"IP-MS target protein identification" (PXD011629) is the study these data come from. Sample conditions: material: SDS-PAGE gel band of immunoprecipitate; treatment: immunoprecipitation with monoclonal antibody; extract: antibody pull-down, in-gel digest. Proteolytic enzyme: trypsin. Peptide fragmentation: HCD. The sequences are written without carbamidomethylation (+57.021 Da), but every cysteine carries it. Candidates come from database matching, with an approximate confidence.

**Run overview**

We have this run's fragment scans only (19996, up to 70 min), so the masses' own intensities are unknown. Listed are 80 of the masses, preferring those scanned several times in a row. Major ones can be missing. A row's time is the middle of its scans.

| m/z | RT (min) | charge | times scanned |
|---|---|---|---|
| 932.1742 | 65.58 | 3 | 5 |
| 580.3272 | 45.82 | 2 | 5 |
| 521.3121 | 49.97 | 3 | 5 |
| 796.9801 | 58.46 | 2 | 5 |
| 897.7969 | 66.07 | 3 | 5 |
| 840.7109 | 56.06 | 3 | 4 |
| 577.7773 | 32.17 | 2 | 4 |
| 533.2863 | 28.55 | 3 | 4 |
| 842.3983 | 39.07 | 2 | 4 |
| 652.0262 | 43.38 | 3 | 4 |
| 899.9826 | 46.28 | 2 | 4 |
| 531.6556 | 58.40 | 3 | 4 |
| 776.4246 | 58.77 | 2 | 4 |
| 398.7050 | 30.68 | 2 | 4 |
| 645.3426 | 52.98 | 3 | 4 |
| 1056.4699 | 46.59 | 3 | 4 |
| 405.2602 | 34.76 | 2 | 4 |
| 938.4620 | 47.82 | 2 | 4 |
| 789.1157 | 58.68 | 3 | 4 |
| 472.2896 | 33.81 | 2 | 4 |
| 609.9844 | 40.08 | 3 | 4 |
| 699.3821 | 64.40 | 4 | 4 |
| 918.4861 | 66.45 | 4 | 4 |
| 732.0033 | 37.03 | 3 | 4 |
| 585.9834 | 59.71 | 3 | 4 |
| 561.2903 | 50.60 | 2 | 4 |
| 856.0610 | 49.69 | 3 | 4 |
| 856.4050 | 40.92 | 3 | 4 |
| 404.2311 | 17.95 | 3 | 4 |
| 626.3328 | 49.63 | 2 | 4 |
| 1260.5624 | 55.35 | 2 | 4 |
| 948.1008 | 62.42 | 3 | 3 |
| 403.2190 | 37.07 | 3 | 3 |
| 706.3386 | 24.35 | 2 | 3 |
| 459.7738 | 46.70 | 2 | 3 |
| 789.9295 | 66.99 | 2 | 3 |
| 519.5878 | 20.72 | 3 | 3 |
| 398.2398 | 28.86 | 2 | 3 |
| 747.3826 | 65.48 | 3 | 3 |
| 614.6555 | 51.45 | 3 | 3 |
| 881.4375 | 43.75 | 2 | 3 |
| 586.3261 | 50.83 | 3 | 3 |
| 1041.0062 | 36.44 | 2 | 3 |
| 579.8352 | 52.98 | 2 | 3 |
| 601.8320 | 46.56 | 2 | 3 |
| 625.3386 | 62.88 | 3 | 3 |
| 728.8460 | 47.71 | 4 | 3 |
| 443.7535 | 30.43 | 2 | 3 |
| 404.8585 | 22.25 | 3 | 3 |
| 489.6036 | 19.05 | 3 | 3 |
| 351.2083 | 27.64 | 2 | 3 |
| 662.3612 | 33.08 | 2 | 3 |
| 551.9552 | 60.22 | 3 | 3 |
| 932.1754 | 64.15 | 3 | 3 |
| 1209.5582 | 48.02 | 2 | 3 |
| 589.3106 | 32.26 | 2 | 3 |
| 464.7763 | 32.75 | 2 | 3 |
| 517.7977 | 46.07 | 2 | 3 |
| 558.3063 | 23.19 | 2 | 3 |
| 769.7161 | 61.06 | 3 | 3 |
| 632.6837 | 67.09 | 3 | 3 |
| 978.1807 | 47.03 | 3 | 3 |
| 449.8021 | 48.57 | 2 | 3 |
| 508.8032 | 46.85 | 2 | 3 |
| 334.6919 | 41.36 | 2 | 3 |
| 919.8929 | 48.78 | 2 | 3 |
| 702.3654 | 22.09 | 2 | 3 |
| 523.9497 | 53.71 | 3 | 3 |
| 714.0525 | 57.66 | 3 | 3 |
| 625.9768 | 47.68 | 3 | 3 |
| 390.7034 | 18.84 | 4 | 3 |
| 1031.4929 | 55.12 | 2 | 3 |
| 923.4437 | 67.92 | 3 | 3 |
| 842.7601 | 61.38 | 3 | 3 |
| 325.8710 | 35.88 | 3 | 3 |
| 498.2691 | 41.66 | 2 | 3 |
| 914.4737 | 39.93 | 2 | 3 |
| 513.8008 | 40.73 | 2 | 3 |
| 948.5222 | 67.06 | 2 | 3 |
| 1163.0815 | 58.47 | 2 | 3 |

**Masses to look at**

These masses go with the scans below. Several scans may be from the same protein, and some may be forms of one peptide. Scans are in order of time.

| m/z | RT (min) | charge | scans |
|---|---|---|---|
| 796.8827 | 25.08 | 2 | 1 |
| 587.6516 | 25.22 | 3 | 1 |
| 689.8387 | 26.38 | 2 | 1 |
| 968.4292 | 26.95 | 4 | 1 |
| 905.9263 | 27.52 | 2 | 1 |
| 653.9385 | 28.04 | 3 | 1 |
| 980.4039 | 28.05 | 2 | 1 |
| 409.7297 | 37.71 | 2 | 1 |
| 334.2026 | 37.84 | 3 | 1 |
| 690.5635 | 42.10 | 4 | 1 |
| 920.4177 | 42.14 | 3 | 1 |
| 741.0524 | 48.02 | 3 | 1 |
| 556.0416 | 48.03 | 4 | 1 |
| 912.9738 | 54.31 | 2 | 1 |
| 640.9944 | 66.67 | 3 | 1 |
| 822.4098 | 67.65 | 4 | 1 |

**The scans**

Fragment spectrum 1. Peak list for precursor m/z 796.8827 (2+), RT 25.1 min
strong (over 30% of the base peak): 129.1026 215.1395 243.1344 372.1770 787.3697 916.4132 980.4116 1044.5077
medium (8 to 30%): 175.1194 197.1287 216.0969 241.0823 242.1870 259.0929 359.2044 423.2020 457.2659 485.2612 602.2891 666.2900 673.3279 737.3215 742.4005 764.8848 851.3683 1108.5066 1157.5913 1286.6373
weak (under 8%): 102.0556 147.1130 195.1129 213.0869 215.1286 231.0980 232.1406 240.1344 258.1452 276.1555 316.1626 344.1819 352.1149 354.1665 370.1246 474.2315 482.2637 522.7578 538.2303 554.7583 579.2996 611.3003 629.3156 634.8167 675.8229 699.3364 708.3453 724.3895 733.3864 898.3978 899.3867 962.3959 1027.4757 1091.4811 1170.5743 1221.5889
Hits: {"LEEIKENAQDTM(+15.99)R": 0.99}
Ions assigned: 372.1770 -> b_3, 243.1344 -> b_2, 916.4132 -> y_8-64, 1044.5077 -> y_9-64, 215.1395 -> a_2, 980.4116 -> y_8, 787.3697 -> y_7-64, 764.8848 -> parent-64^2, 1108.5066 -> y_9, 423.2020 -> y_3, 851.3683 -> y_7, 359.2044 -> y_3-64, 259.0929 -> int(EE), 485.2612 -> b_4, 673.3279 -> y_6-64, 742.4005 -> b_6, 241.0823 -> int(EE-18), 1157.5913 -> y_10-64, 242.1870 -> int(IK), 666.2900 -> y_5, 175.1194 -> y_1, 1286.6373 -> y_11-64, 457.2659 -> a_4, 737.3215 -> y_6, 602.2891 -> y_10-18^2, 554.7583 -> y_9^2, 231.0980 -> int(EE-28), 611.3003 -> y_10^2, 1221.5889 -> y_10, 724.3895 -> b_6-18, 474.2315 -> y_4-64, 579.2996 -> y_10-64^2, 240.1344 -> int(KE-18), 258.1452 -> int(KE), 538.2303 -> y_4, 354.1665 -> b_3-18, 675.8229 -> y_11^2, 102.0556 -> imm E, 522.7578 -> y_9-64^2, 1091.4811 -> y_9-17, 962.3959 -> y_8-18, 344.1819 -> a_3, 1170.5743 -> b_10

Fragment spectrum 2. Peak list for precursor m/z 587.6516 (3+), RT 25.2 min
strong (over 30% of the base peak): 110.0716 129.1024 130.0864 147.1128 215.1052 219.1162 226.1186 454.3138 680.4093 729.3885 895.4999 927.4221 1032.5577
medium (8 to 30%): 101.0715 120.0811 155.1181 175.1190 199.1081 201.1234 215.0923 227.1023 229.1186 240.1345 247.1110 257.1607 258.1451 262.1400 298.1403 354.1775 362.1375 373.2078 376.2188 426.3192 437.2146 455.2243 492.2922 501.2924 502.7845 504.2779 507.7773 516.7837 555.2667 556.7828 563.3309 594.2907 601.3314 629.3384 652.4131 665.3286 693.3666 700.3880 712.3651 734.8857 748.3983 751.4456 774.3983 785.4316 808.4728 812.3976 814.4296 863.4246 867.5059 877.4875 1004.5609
Hits: {"RLLAPEAGSHPQQTQK": 0.99}
Ions assigned: 110.0716 -> imm H, 729.3885 -> y_6, 129.1024 -> y_1-18, 895.4999 -> b_9, 454.3138 -> b_4, 1032.5577 -> b_10, 147.1128 -> y_1, 680.4093 -> b_6, 130.0864 -> y_1-17, 226.1186 -> int(PQ), 867.5059 -> a_9, 877.4875 -> b_9-18, 354.1775 -> int(PQQ), 258.1451 -> y_2-17, 1004.5609 -> a_10, 693.3666 -> b_13^2, 734.8857 -> b_14-18^2, 808.4728 -> b_8, 652.4131 -> a_6, 629.3384 -> b_12^2, 376.2188 -> y_3, 227.1023 -> int(PE), 455.2243 -> int(PQQT), 516.7837 -> b_10^2, 712.3651 -> y_6-17, 504.2779 -> y_4, 298.1403 -> int(APE), 507.7773 -> b_10-18^2, 199.1081 -> int(PE-28), 101.0715 -> imm Q, 426.3192 -> a_4, 257.1607 -> y_2-18, 751.4456 -> b_7

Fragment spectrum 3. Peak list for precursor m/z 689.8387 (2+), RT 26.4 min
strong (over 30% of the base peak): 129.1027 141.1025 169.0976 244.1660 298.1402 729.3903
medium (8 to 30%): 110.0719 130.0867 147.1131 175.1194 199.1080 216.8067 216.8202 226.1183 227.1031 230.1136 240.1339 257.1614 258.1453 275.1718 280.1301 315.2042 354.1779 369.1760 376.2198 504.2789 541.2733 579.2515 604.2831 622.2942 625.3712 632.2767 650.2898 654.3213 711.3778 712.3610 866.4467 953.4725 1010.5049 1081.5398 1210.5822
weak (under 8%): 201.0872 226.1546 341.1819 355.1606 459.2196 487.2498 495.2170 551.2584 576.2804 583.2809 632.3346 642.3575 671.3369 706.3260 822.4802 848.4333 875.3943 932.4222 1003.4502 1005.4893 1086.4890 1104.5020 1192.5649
Against scan 2, this peptide measures about 382.27 Da lighter. The peaks in common include that scan's y_1, y_3, y_4 and y_6. Moved by the same mass: scan 2's b_6 to 298.1402 (b_3 here), b_7 to 369.1760 (b_4 here), b_10 to 650.2898 (b_7 here).
Hits: {"APEAGSHPQQTQK": 0.99}
Ions assigned: 729.3903 -> y_6, 129.1027 -> y_1-18, 298.1402 -> b_3, 141.1025 -> a_2, 169.0976 -> b_2, 1010.5049 -> y_9, 654.3213 -> y_12^2, 650.2898 -> b_7, 1081.5398 -> y_10, 227.1031 -> int(PE), 147.1131 -> y_1, 1210.5822 -> y_11, 376.2198 -> y_3, 258.1453 -> y_2-17, 622.2942 -> a_7, 579.2515 -> int(PEAGSH), 130.0867 -> y_1-17, 354.1779 -> int(PQQ), 866.4467 -> y_7, 275.1718 -> y_2, 257.1614 -> y_2-18, 711.3778 -> y_6-18, 541.2733 -> y_10^2, 632.2767 -> b_7-18, 280.1301 -> b_3-18, 504.2789 -> y_4, 110.0719 -> imm H, 199.1080 -> int(PE-28), 953.4725 -> y_8, 712.3610 -> y_6-17, 230.1136 -> int(QT), 369.1760 -> b_4, 226.1183 -> int(PQ), 1192.5649 -> y_11-18, 875.3943 -> b_9, 848.4333 -> y_7-18, 355.1606 -> int(PEAG), 583.2809 -> int(PQQTQ), 341.1819 -> a_4, 487.2498 -> y_4-17, 495.2170 -> b_6-18, 1086.4890 -> b_11-18, 1104.5020 -> b_11, 201.0872 -> int(EA), 632.3346 -> y_5

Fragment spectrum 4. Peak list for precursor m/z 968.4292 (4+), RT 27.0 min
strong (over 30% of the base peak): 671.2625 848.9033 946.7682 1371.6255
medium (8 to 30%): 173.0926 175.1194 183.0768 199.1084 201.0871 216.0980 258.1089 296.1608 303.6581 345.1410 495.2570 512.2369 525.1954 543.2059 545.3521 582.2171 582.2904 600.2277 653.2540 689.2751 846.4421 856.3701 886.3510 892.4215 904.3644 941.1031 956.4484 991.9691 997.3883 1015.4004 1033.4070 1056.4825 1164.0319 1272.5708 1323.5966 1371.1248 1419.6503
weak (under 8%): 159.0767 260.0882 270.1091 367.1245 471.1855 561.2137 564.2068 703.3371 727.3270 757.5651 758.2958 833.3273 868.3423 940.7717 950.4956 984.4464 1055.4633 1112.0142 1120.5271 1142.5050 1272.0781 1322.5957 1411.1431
Hits: {"EASDGTGASQEPPTTDSQEAQSPGHSSAGQEGEDTLRR": 0.99}
Ions assigned: 946.7682 -> y_27^3, 848.9033 -> y_16^2, 1371.6255 -> y_26^2+i, 671.2625 -> b_8-18, 545.3521 -> y_4, 216.0980 -> int(SQ), 1419.6503 -> y_27^2, 892.4215 -> y_17^2, 1164.0319 -> y_22^2, 991.9691 -> y_19^2, 1015.4004 -> b_11-18, 512.2369 -> int(PPTTD), 1056.4825 -> y_20^2, 1033.4070 -> b_11, 175.1194 -> y_1, 600.2277 -> b_7-18, 689.2751 -> b_8, 956.4484 -> y_18^2, 1371.1248 -> y_26^2, 543.2059 -> b_6-18, 345.1410 -> int(SQE), 258.1089 -> int(QE), 201.0871 -> b_2, 173.0926 -> a_2, 296.1608 -> int(PPT), 904.3644 -> b_10, 846.4421 -> y_7, 1272.5708 -> y_24^2+i, 199.1084 -> int(PT), 886.3510 -> b_10-18, 183.0768 -> b_2-18, 758.2958 -> b_9-18, 270.1091 -> b_3-18, 561.2137 -> b_6, 159.0767 -> int(AS), 1120.5271 -> y_21^2, 1411.1431 -> y_27-17^2, 703.3371 -> y_13^2, 1272.0781 -> y_24^2, 1112.0142 -> y_21-17^2, 260.0882 -> int(SDG), 1322.5957 -> y_25^2

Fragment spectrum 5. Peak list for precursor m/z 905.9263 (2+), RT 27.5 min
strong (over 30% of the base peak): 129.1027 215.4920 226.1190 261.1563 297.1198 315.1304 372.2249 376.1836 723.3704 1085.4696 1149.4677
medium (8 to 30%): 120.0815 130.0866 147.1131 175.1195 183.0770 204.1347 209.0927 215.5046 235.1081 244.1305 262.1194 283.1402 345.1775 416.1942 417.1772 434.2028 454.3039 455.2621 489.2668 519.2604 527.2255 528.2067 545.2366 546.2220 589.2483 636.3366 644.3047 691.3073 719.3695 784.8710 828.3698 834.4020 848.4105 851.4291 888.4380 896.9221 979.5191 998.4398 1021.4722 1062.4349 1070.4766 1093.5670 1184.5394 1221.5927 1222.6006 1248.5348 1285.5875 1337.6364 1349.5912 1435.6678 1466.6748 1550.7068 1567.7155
Hits: {"DKTEDENKQSFLDGGK": 0.99}
Ions assigned: 261.1563 -> y_3, 376.1836 -> y_4, 129.1027 -> y_1-18, 226.1190 -> b_2-18, 723.3704 -> y_7, 489.2668 -> y_5, 1222.6006 -> y_11, 1550.7068 -> b_13, 244.1305 -> b_2, 147.1131 -> y_1, 848.4105 -> y_15^2, 589.2483 -> b_5, 1337.6364 -> y_12, 235.1081 -> int(SF), 345.1775 -> b_3, 636.3366 -> y_6, 1466.6748 -> y_13, 1093.5670 -> y_10, 851.4291 -> y_8, 896.9221 -> parent-18^2, 120.0815 -> imm F, 979.5191 -> y_9, 130.0866 -> y_1-17, 204.1347 -> y_2, 1567.7155 -> y_14, 1435.6678 -> b_12, 834.4020 -> y_8-17, 1070.4766 -> b_9-18
Likely also present: EANFTVSSM(+15.99)HGDM(+15.99)PQK, 2+, precursor 905.89. Ions: 315.1304 -> b_3, 372.2249 -> y_3, 519.2604 -> y_4, 691.3073 -> y_6, 828.3698 -> y_7, 1062.4349 -> y_9, 1149.4677 -> y_10, 1248.5348 -> y_11, 1349.5912 -> y_12

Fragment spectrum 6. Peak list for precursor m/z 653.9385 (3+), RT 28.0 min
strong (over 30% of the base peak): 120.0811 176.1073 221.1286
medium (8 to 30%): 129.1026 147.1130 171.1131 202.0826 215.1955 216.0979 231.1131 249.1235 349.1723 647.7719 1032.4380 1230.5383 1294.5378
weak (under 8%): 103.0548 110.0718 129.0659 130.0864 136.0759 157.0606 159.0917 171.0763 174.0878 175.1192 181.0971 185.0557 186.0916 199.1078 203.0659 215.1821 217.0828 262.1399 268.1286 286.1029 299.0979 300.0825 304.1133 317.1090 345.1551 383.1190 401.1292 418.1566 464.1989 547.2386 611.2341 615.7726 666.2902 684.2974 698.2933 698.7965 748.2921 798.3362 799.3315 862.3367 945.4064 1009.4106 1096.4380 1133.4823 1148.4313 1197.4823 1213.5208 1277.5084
Hits: {"FTNSDTPTSFNHM(+15.99)DSDK": 0.99}
Ions assigned: 120.0811 -> imm F, 221.1286 -> a_2, 1294.5378 -> y_11, 1230.5383 -> y_11-64, 249.1235 -> b_2, 349.1723 -> y_3, 202.0826 -> int(NS), 647.7719 -> y_11^2, 147.1130 -> y_1, 129.1026 -> y_1-18, 216.0979 -> int(TN), 231.1131 -> b_2-18, 171.1131 -> int(TP-28), 1032.4380 -> y_9-64, 862.3367 -> y_7, 418.1566 -> int(TNSD), 748.2921 -> y_6, 199.1078 -> int(TP), 684.2974 -> y_6-64, 615.7726 -> y_11-64^2, 110.0718 -> imm H, 1096.4380 -> y_9, 1197.4823 -> y_10, 217.0828 -> int(DT), 174.0878 -> int(NS-28), 1009.4106 -> y_8, 698.7965 -> y_12^2+i, 130.0864 -> y_1-17, 464.1989 -> y_4, 286.1029 -> int(SDT-18), 317.1090 -> int(NSD), 611.2341 -> y_5, 262.1399 -> y_2, 799.3315 -> y_14^2, 304.1133 -> int(SDT), 698.2933 -> y_12^2, 1133.4823 -> y_10-64, 798.3362 -> y_7-64, 203.0659 -> int(SD), 185.0557 -> int(SD-18), 1277.5084 -> y_11-17, 299.0979 -> int(NSD-18), 666.2902 -> b_12-18^2, 547.2386 -> y_5-64, 345.1551 -> b_3-18, 181.0971 -> int(TP-18), 945.4064 -> y_8-64

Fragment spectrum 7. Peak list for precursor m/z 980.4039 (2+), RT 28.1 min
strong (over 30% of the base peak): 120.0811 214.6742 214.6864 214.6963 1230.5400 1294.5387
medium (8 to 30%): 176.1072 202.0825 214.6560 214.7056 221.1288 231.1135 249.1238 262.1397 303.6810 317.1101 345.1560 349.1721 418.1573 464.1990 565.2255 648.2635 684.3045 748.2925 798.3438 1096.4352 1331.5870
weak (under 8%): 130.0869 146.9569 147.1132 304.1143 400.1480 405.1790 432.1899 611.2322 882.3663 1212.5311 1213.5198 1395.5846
Same neutral mass as scan 6, in a different charge state and at about the same time. Shared peaks include that scan's y_1, y_2, y_3, y_4, y_5, y_6, y_9 and y_11.
Hits: {"FTNSDTPTSFNHM(+15.99)DSDK": 0.99}
Ions assigned: 1230.5400 -> y_11-64, 1294.5387 -> y_11, 120.0811 -> imm F, 221.1288 -> a_2, 249.1238 -> b_2, 202.0825 -> int(NS), 748.2925 -> y_6, 231.1135 -> b_2-18, 418.1573 -> int(TNSD), 349.1721 -> y_3, 345.1560 -> b_3-18, 565.2255 -> b_5, 1096.4352 -> y_9, 464.1990 -> y_4, 1331.5870 -> y_12-64, 262.1397 -> y_2, 798.3438 -> y_7-64, 648.2635 -> b_6-18, 317.1101 -> int(NSD), 147.1132 -> y_1, 304.1143 -> int(SDT), 1395.5846 -> y_12, 611.2322 -> y_5, 432.1899 -> b_4-18, 130.0869 -> y_1-17

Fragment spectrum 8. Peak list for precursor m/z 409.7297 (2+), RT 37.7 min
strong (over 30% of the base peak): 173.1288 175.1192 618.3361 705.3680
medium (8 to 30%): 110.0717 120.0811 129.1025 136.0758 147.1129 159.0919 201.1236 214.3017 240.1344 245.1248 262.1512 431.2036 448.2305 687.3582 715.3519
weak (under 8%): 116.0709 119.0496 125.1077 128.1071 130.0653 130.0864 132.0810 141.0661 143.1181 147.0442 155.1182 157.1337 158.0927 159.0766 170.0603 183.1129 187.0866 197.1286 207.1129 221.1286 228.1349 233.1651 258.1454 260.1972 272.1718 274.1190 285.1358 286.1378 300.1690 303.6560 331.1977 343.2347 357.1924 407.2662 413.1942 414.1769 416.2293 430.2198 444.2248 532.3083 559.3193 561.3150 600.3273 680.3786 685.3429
Hits: {"LSGLWSR": 0.99}
Ions assigned: 705.3680 -> y_6, 618.3361 -> y_5, 175.1192 -> y_1, 173.1288 -> a_2, 448.2305 -> y_3, 159.0919 -> imm W, 201.1236 -> b_2, 240.1344 -> b_3-18, 431.2036 -> y_3-17, 262.1512 -> y_2, 687.3582 -> y_6-18, 245.1248 -> y_2-17, 158.0927 -> y_1-17, 258.1454 -> b_3, 561.3150 -> y_4, 183.1129 -> b_2-18, 444.2248 -> int(SGLW), 357.1924 -> int(GLW), 274.1190 -> int(WS), 600.3273 -> y_5-18, 430.2198 -> y_3-18, 300.1690 -> int(LW)

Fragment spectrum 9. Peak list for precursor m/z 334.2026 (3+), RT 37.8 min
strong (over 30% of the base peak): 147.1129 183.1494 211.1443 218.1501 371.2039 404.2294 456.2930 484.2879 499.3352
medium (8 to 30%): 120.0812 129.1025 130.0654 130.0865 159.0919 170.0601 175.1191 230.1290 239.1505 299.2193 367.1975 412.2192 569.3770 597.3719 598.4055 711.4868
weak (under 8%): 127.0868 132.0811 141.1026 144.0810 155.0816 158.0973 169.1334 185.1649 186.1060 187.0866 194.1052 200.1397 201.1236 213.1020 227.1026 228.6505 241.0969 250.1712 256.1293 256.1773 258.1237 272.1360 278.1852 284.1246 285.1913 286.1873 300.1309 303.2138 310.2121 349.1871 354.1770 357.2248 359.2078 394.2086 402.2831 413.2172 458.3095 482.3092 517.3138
Hits: {"VRDLLWAK": 0.99}
Ions assigned: 371.2039 -> b_3, 484.2879 -> b_4, 218.1501 -> y_2, 404.2294 -> y_3, 147.1129 -> y_1, 456.2930 -> a_4, 159.0919 -> imm W, 129.1025 -> y_1-18, 130.0865 -> y_1-17, 239.1505 -> b_2-17, 569.3770 -> a_5, 120.0812 -> b_2-17^2, 230.1290 -> int(WA-28), 597.3719 -> b_5, 258.1237 -> int(WA), 256.1773 -> b_2, 200.1397 -> y_2-18, 201.1236 -> y_2-17, 354.1770 -> b_3-17, 272.1360 -> int(RD), 186.1060 -> b_3^2, 194.1052 -> y_3-17^2, 517.3138 -> y_4

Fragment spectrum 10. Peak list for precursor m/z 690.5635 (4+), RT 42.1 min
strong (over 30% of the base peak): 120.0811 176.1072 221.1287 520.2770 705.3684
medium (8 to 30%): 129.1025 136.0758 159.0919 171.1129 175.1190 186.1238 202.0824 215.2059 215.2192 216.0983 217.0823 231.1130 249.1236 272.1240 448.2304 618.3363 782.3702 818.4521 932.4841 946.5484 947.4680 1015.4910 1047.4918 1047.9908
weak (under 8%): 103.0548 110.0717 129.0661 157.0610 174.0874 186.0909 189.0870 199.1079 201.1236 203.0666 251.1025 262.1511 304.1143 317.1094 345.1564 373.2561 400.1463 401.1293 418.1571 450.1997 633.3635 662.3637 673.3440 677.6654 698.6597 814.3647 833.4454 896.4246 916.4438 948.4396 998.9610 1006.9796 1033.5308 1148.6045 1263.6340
Compared with scan 6, this peptide measures about 799.43 Da heavier. Recurring here: scan 6's b_2. Moved by the same mass, divided by the ion's charge: scan 6's y_1 to 946.5484 (y_8 here), y_3 to 1148.6045 (y_10 here), y_4 to 1263.6340 (y_11 here), y_11^2 to 1047.4918 (y_18^2 here).
Hits: {"FTNSDTPTSFNHM(+15.99)DSDKLSGLWSR": 0.99}
Ions assigned: 120.0811 -> imm F, 221.1287 -> a_2, 705.3684 -> y_6, 818.4521 -> y_7, 1047.9908 -> y_18^2+i, 249.1236 -> b_2, 1015.4910 -> y_18-64^2, 202.0824 -> int(NS), 618.3363 -> y_5, 175.1190 -> y_1, 1047.4918 -> y_18^2, 448.2304 -> y_3, 231.1130 -> b_2-18, 216.0983 -> int(TN), 217.0823 -> int(DT), 171.1129 -> int(GL), 946.5484 -> y_8, 159.0919 -> imm W, 698.6597 -> y_18^3, 317.1094 -> int(NSD), 203.0666 -> int(SD), 199.1079 -> int(TP), 916.4438 -> y_16-64^2, 998.9610 -> y_17^2, 418.1571 -> int(TNSD), 948.4396 -> y_16^2, 174.0874 -> int(NS-28), 1148.6045 -> y_10, 262.1511 -> y_2, 110.0717 -> imm H, 450.1997 -> b_4, 304.1143 -> int(SDT), 1263.6340 -> y_11, 189.0870 -> int(TS), 201.1236 -> int(LS), 345.1564 -> b_3-18

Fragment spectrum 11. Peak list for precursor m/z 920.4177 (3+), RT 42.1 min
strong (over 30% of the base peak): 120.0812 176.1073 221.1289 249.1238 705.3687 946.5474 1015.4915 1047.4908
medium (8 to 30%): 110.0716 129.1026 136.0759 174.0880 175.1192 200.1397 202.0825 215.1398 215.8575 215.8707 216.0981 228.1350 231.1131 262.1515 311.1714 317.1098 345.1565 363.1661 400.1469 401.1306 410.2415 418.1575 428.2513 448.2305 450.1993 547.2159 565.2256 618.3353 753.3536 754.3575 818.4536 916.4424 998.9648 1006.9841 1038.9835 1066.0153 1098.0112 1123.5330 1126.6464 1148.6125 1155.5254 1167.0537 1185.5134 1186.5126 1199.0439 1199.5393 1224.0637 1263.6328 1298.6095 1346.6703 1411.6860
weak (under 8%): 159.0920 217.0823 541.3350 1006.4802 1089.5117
Same neutral mass as scan 10, at another charge and at about the same time. Shared peaks include that scan's y_5, y_6, y_7, y_8, y_10, y_11, y_17^2 and y_18^2.
Hits: {"FTNSDTPTSFNHM(+15.99)DSDKLSGLWSR": 0.99}
Ions assigned: 120.0812 -> imm F, 221.1289 -> a_2, 1047.4908 -> y_18^2, 705.3687 -> y_6, 1015.4915 -> y_18-64^2, 249.1238 -> b_2, 946.5474 -> y_8, 231.1131 -> b_2-18, 202.0825 -> int(NS), 818.4536 -> y_7, 175.1192 -> y_1, 418.1575 -> int(TNSD), 1098.0112 -> y_19^2, 345.1565 -> b_3-18, 1148.6125 -> y_10, 216.0981 -> int(TN), 1038.9835 -> y_18-17^2, 1346.6703 -> y_12-64, 1066.0153 -> y_19-64^2, 618.3353 -> y_5, 448.2305 -> y_3, 1199.5393 -> y_21^2+i, 317.1098 -> int(NSD), 1263.6328 -> y_11, 1123.5330 -> y_20-64^2, 110.0716 -> imm H, 174.0880 -> int(NS-28), 363.1661 -> b_3, 450.1993 -> b_4, 998.9648 -> y_17^2, 565.2256 -> b_5, 1155.5254 -> y_20^2, 547.2159 -> b_5-18, 262.1515 -> y_2, 1199.0439 -> y_21^2, 217.0823 -> int(DT), 159.0920 -> imm W

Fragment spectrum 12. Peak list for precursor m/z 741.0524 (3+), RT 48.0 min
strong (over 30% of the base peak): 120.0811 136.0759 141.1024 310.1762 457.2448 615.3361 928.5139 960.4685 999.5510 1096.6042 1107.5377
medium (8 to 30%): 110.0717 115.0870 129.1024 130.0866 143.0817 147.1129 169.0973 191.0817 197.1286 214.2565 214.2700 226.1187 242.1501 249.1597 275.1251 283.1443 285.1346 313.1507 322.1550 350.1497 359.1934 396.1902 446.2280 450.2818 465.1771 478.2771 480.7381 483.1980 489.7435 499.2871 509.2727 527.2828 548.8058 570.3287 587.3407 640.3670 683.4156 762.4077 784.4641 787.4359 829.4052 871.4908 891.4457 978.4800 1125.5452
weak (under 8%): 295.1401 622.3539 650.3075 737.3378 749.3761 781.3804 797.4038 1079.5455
Hits: {"AAVVHHFESFPAGSTLIFYK": 0.99}
Ions assigned: 120.0811 -> imm F, 1096.6042 -> y_10, 928.5139 -> y_8, 999.5510 -> y_9, 136.0759 -> imm Y, 457.2448 -> y_3, 960.4685 -> b_9-18, 141.1024 -> int(PA-28), 615.3361 -> b_6, 1107.5377 -> b_10-18, 310.1762 -> y_2, 480.7381 -> b_9-18^2, 548.8058 -> y_10^2, 978.4800 -> b_9, 169.0973 -> int(PA), 242.1501 -> b_3, 489.7435 -> b_9^2, 147.1129 -> y_1, 478.2771 -> b_5, 570.3287 -> y_4, 891.4457 -> b_8, 762.4077 -> b_7, 527.2828 -> int(PAGSTL), 1125.5452 -> b_10, 110.0717 -> imm H, 446.2280 -> b_8^2, 129.1024 -> y_1-18, 143.0817 -> b_2, 226.1187 -> int(PAG), 275.1251 -> int(HH), 115.0870 -> a_2, 130.0866 -> y_1-17, 285.1346 -> int(HF), 587.3407 -> a_6, 313.1507 -> int(PAGS), 359.1934 -> int(GSTL), 450.2818 -> a_5, 871.4908 -> y_7, 784.4641 -> y_6, 683.4156 -> y_5

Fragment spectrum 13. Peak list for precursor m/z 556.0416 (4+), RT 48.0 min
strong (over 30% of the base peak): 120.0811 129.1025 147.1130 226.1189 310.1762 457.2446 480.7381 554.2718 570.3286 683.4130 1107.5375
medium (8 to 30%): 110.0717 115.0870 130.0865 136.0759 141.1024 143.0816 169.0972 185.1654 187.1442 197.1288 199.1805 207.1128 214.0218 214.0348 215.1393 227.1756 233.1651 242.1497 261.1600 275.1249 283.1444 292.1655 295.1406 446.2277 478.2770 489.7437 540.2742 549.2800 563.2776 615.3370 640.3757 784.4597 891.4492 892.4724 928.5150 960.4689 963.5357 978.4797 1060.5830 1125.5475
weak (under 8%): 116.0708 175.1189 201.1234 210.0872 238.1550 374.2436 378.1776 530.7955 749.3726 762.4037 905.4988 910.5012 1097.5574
Same neutral mass as scan 12, in a different charge state and at about the same time. Recurring here: that scan's b_10, y_1, y_2, y_3, y_4, y_5, y_6 and y_8.
Hits: {"AAVVHHFESFPAGSTLIFYK": 0.99}
Ions assigned: 120.0811 -> imm F, 457.2446 -> y_3, 310.1762 -> y_2, 570.3286 -> y_4, 147.1130 -> y_1, 683.4130 -> y_5, 1107.5375 -> b_10-18, 480.7381 -> b_9-18^2, 129.1025 -> y_1-18, 226.1189 -> int(PAG), 554.2718 -> b_10-18^2, 1125.5475 -> b_10, 136.0759 -> imm Y, 960.4689 -> b_9-18, 115.0870 -> a_2, 489.7437 -> b_9^2, 187.1442 -> int(TL-28), 169.0972 -> int(PA), 130.0865 -> y_1-17, 141.1024 -> int(PA-28), 143.0816 -> b_2, 563.2776 -> b_10^2, 242.1497 -> b_3, 978.4797 -> b_9, 110.0717 -> imm H, 784.4597 -> y_6, 891.4492 -> b_8, 615.3370 -> b_6, 261.1600 -> int(IF), 197.1288 -> int(TL-18), 233.1651 -> int(IF-28), 928.5150 -> y_8, 446.2277 -> b_8^2, 215.1393 -> int(TL), 227.1756 -> int(LI), 292.1655 -> y_2-18, 199.1805 -> int(LI-28), 478.2770 -> b_5, 275.1249 -> int(HH), 374.2436 -> int(LIF), 1097.5574 -> a_10, 910.5012 -> y_8-18, 762.4037 -> b_7

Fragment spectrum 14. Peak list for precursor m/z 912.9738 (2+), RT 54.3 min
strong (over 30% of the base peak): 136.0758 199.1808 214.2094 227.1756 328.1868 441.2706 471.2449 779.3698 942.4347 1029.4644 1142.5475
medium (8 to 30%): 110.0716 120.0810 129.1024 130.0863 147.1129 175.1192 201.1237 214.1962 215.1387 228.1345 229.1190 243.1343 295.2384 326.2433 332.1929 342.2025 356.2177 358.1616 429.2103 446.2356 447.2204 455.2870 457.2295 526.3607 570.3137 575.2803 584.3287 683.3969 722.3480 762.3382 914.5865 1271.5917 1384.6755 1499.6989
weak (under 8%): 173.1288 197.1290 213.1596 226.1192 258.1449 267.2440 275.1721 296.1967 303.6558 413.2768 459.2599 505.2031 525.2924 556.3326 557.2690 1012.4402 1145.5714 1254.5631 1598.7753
Hits: {"LLVDLELSYGFENGQK": 0.99}
Ions assigned: 199.1808 -> a_2, 227.1756 -> b_2, 1029.4644 -> y_9, 779.3698 -> y_7, 1142.5475 -> y_10, 942.4347 -> y_8, 136.0758 -> imm Y, 441.2706 -> b_4, 328.1868 -> int(LVD), 471.2449 -> int(DLEL), 358.1616 -> int(DLE), 1271.5917 -> y_11, 332.1929 -> y_3, 446.2356 -> y_4, 243.1343 -> int(LE), 229.1190 -> int(DL), 129.1024 -> y_1-18, 120.0810 -> imm F, 575.2803 -> y_5, 1499.6989 -> y_13, 201.1237 -> int(LS), 683.3969 -> b_6, 147.1129 -> y_1, 457.2295 -> int(VDLE), 326.2433 -> b_3, 722.3480 -> y_6, 429.2103 -> y_4-17, 762.3382 -> y_7-17, 130.0863 -> y_1-17, 1384.6755 -> y_12, 356.2177 -> int(LEL), 215.1387 -> int(LE-28), 413.2768 -> a_4, 1012.4402 -> y_9-17, 557.2690 -> y_5-18, 213.1596 -> int(LV), 1598.7753 -> y_14, 1254.5631 -> y_11-17, 275.1721 -> y_2, 173.1288 -> int(LS-28), 258.1449 -> y_2-17

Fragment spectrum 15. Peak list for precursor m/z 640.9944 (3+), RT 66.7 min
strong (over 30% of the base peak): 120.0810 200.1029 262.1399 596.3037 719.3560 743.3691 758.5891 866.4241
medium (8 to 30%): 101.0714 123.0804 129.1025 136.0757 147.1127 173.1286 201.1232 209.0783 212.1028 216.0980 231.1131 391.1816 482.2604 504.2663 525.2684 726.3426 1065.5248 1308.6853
Hits: {"NPALEAFLAQFSQLEDK": 0.99}
Ions assigned: 120.0810 -> imm F, 596.3037 -> b_6, 743.3691 -> b_7, 866.4241 -> y_7, 719.3560 -> y_6, 262.1399 -> y_2, 200.1029 -> int(AQ), 1065.5248 -> y_9, 726.3426 -> b_7-17, 212.1028 -> b_2, 504.2663 -> y_4, 482.2604 -> int(PALEA), 129.1025 -> y_1-18, 216.0980 -> int(SQ), 101.0714 -> imm Q, 147.1127 -> y_1, 525.2684 -> b_5, 391.1816 -> y_3

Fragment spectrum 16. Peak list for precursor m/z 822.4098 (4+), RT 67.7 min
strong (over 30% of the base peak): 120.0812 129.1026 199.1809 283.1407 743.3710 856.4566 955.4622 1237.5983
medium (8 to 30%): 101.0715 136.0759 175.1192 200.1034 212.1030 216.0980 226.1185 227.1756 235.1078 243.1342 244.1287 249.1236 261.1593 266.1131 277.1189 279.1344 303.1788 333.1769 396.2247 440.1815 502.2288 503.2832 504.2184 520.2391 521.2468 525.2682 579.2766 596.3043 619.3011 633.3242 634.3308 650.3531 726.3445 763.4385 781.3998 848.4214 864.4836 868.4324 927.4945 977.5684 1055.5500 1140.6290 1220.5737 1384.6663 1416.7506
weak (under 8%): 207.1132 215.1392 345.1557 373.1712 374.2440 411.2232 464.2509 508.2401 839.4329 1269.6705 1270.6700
Against scan 15, the neutral mass is about 1365.65 Da heavier. The peaks in common include that scan's b_2, b_5, b_6 and b_7.
Hits: {"NPALEAFLAQFSQLEDKFPGQSSFLW(+31.99)QR": 0.90}
Ions assigned: 120.0812 -> imm F, 1237.5983 -> y_10, 743.3710 -> b_7, 955.4622 -> y_7, 856.4566 -> b_8, 283.1407 -> b_3, 634.3308 -> y_4, 596.3043 -> b_6, 521.2468 -> y_3, 868.4324 -> y_6, 781.3998 -> y_5, 212.1030 -> b_2, 927.4945 -> b_9, 216.0980 -> int(SQ), 504.2184 -> y_3-17, 1384.6663 -> y_11, 726.3445 -> b_7-17, 200.1034 -> int(AQ), 396.2247 -> b_4, 525.2682 -> b_5, 175.1192 -> y_1, 520.2391 -> int(EDKF), 101.0715 -> imm Q, 244.1287 -> int(DK), 1055.5500 -> b_10, 303.1788 -> y_2, 243.1342 -> int(LE), 1220.5737 -> y_10-17, 266.1131 -> b_3-17, 235.1078 -> int(FS), 579.2766 -> b_6-17, 261.1593 -> int(FL), 619.3011 -> y_10^2, 839.4329 -> b_8-17, 373.1712 -> int(EDK), 215.1392 -> int(LE-28), 207.1132 -> int(FS-28), 508.2401 -> b_5-17, 411.2232 -> int(PALE)

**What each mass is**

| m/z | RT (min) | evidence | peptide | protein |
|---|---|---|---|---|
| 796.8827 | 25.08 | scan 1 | LEEIKENAQDTM(+15.99)R | TOR1AIP2 |
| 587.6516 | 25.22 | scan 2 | RLLAPEAGSHPQQTQK | TOR1AIP2 |
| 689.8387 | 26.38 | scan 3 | APEAGSHPQQTQK | TOR1AIP2 |
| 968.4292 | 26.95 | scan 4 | EASDGTGASQEPPTTDSQEAQSPGHSSAGQEGEDTLRR | TOR1AIP2 |
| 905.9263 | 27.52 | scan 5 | DKTEDENKQSFLDGGK | TOR1AIP2 |
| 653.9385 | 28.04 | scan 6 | FTNSDTPTSFNHM(+15.99)DSDK | TOR1AIP2 |
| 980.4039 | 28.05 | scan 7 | FTNSDTPTSFNHM(+15.99)DSDK | TOR1AIP2 |
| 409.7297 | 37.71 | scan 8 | LSGLWSR | TOR1AIP2 |
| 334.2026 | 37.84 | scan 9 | VRDLLWAK | TOR1AIP2 |
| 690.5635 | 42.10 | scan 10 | FTNSDTPTSFNHM(+15.99)DSDKLSGLWSR | TOR1AIP2 |
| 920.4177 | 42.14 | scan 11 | FTNSDTPTSFNHM(+15.99)DSDKLSGLWSR | TOR1AIP2 |
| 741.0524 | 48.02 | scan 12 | AAVVHHFESFPAGSTLIFYK | TOR1AIP2 |
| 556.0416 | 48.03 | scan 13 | AAVVHHFESFPAGSTLIFYK | TOR1AIP2 |
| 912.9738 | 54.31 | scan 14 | LLVDLELSYGFENGQK | TOR1AIP2 |
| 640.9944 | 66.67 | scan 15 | NPALEAFLAQFSQLEDK | TOR1AIP2 |
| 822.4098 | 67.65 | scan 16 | NPALEAFLAQFSQLEDKFPGQSSFLW(+31.99)QR | TOR1AIP2 |

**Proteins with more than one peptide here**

- Scans 1, 2, 3, 4, 5, 6, 7, 8, 9, 10, 11, 12, 13, 14, 15 and 16: 13 peptides of Torsin-1A-interacting protein 2 (TOR1AIP2, Q8NFQ8, Homo sapiens). These scans cover residues 84-99, 142-208, 249-276, 345-380 and 418-449 of its 470 residues.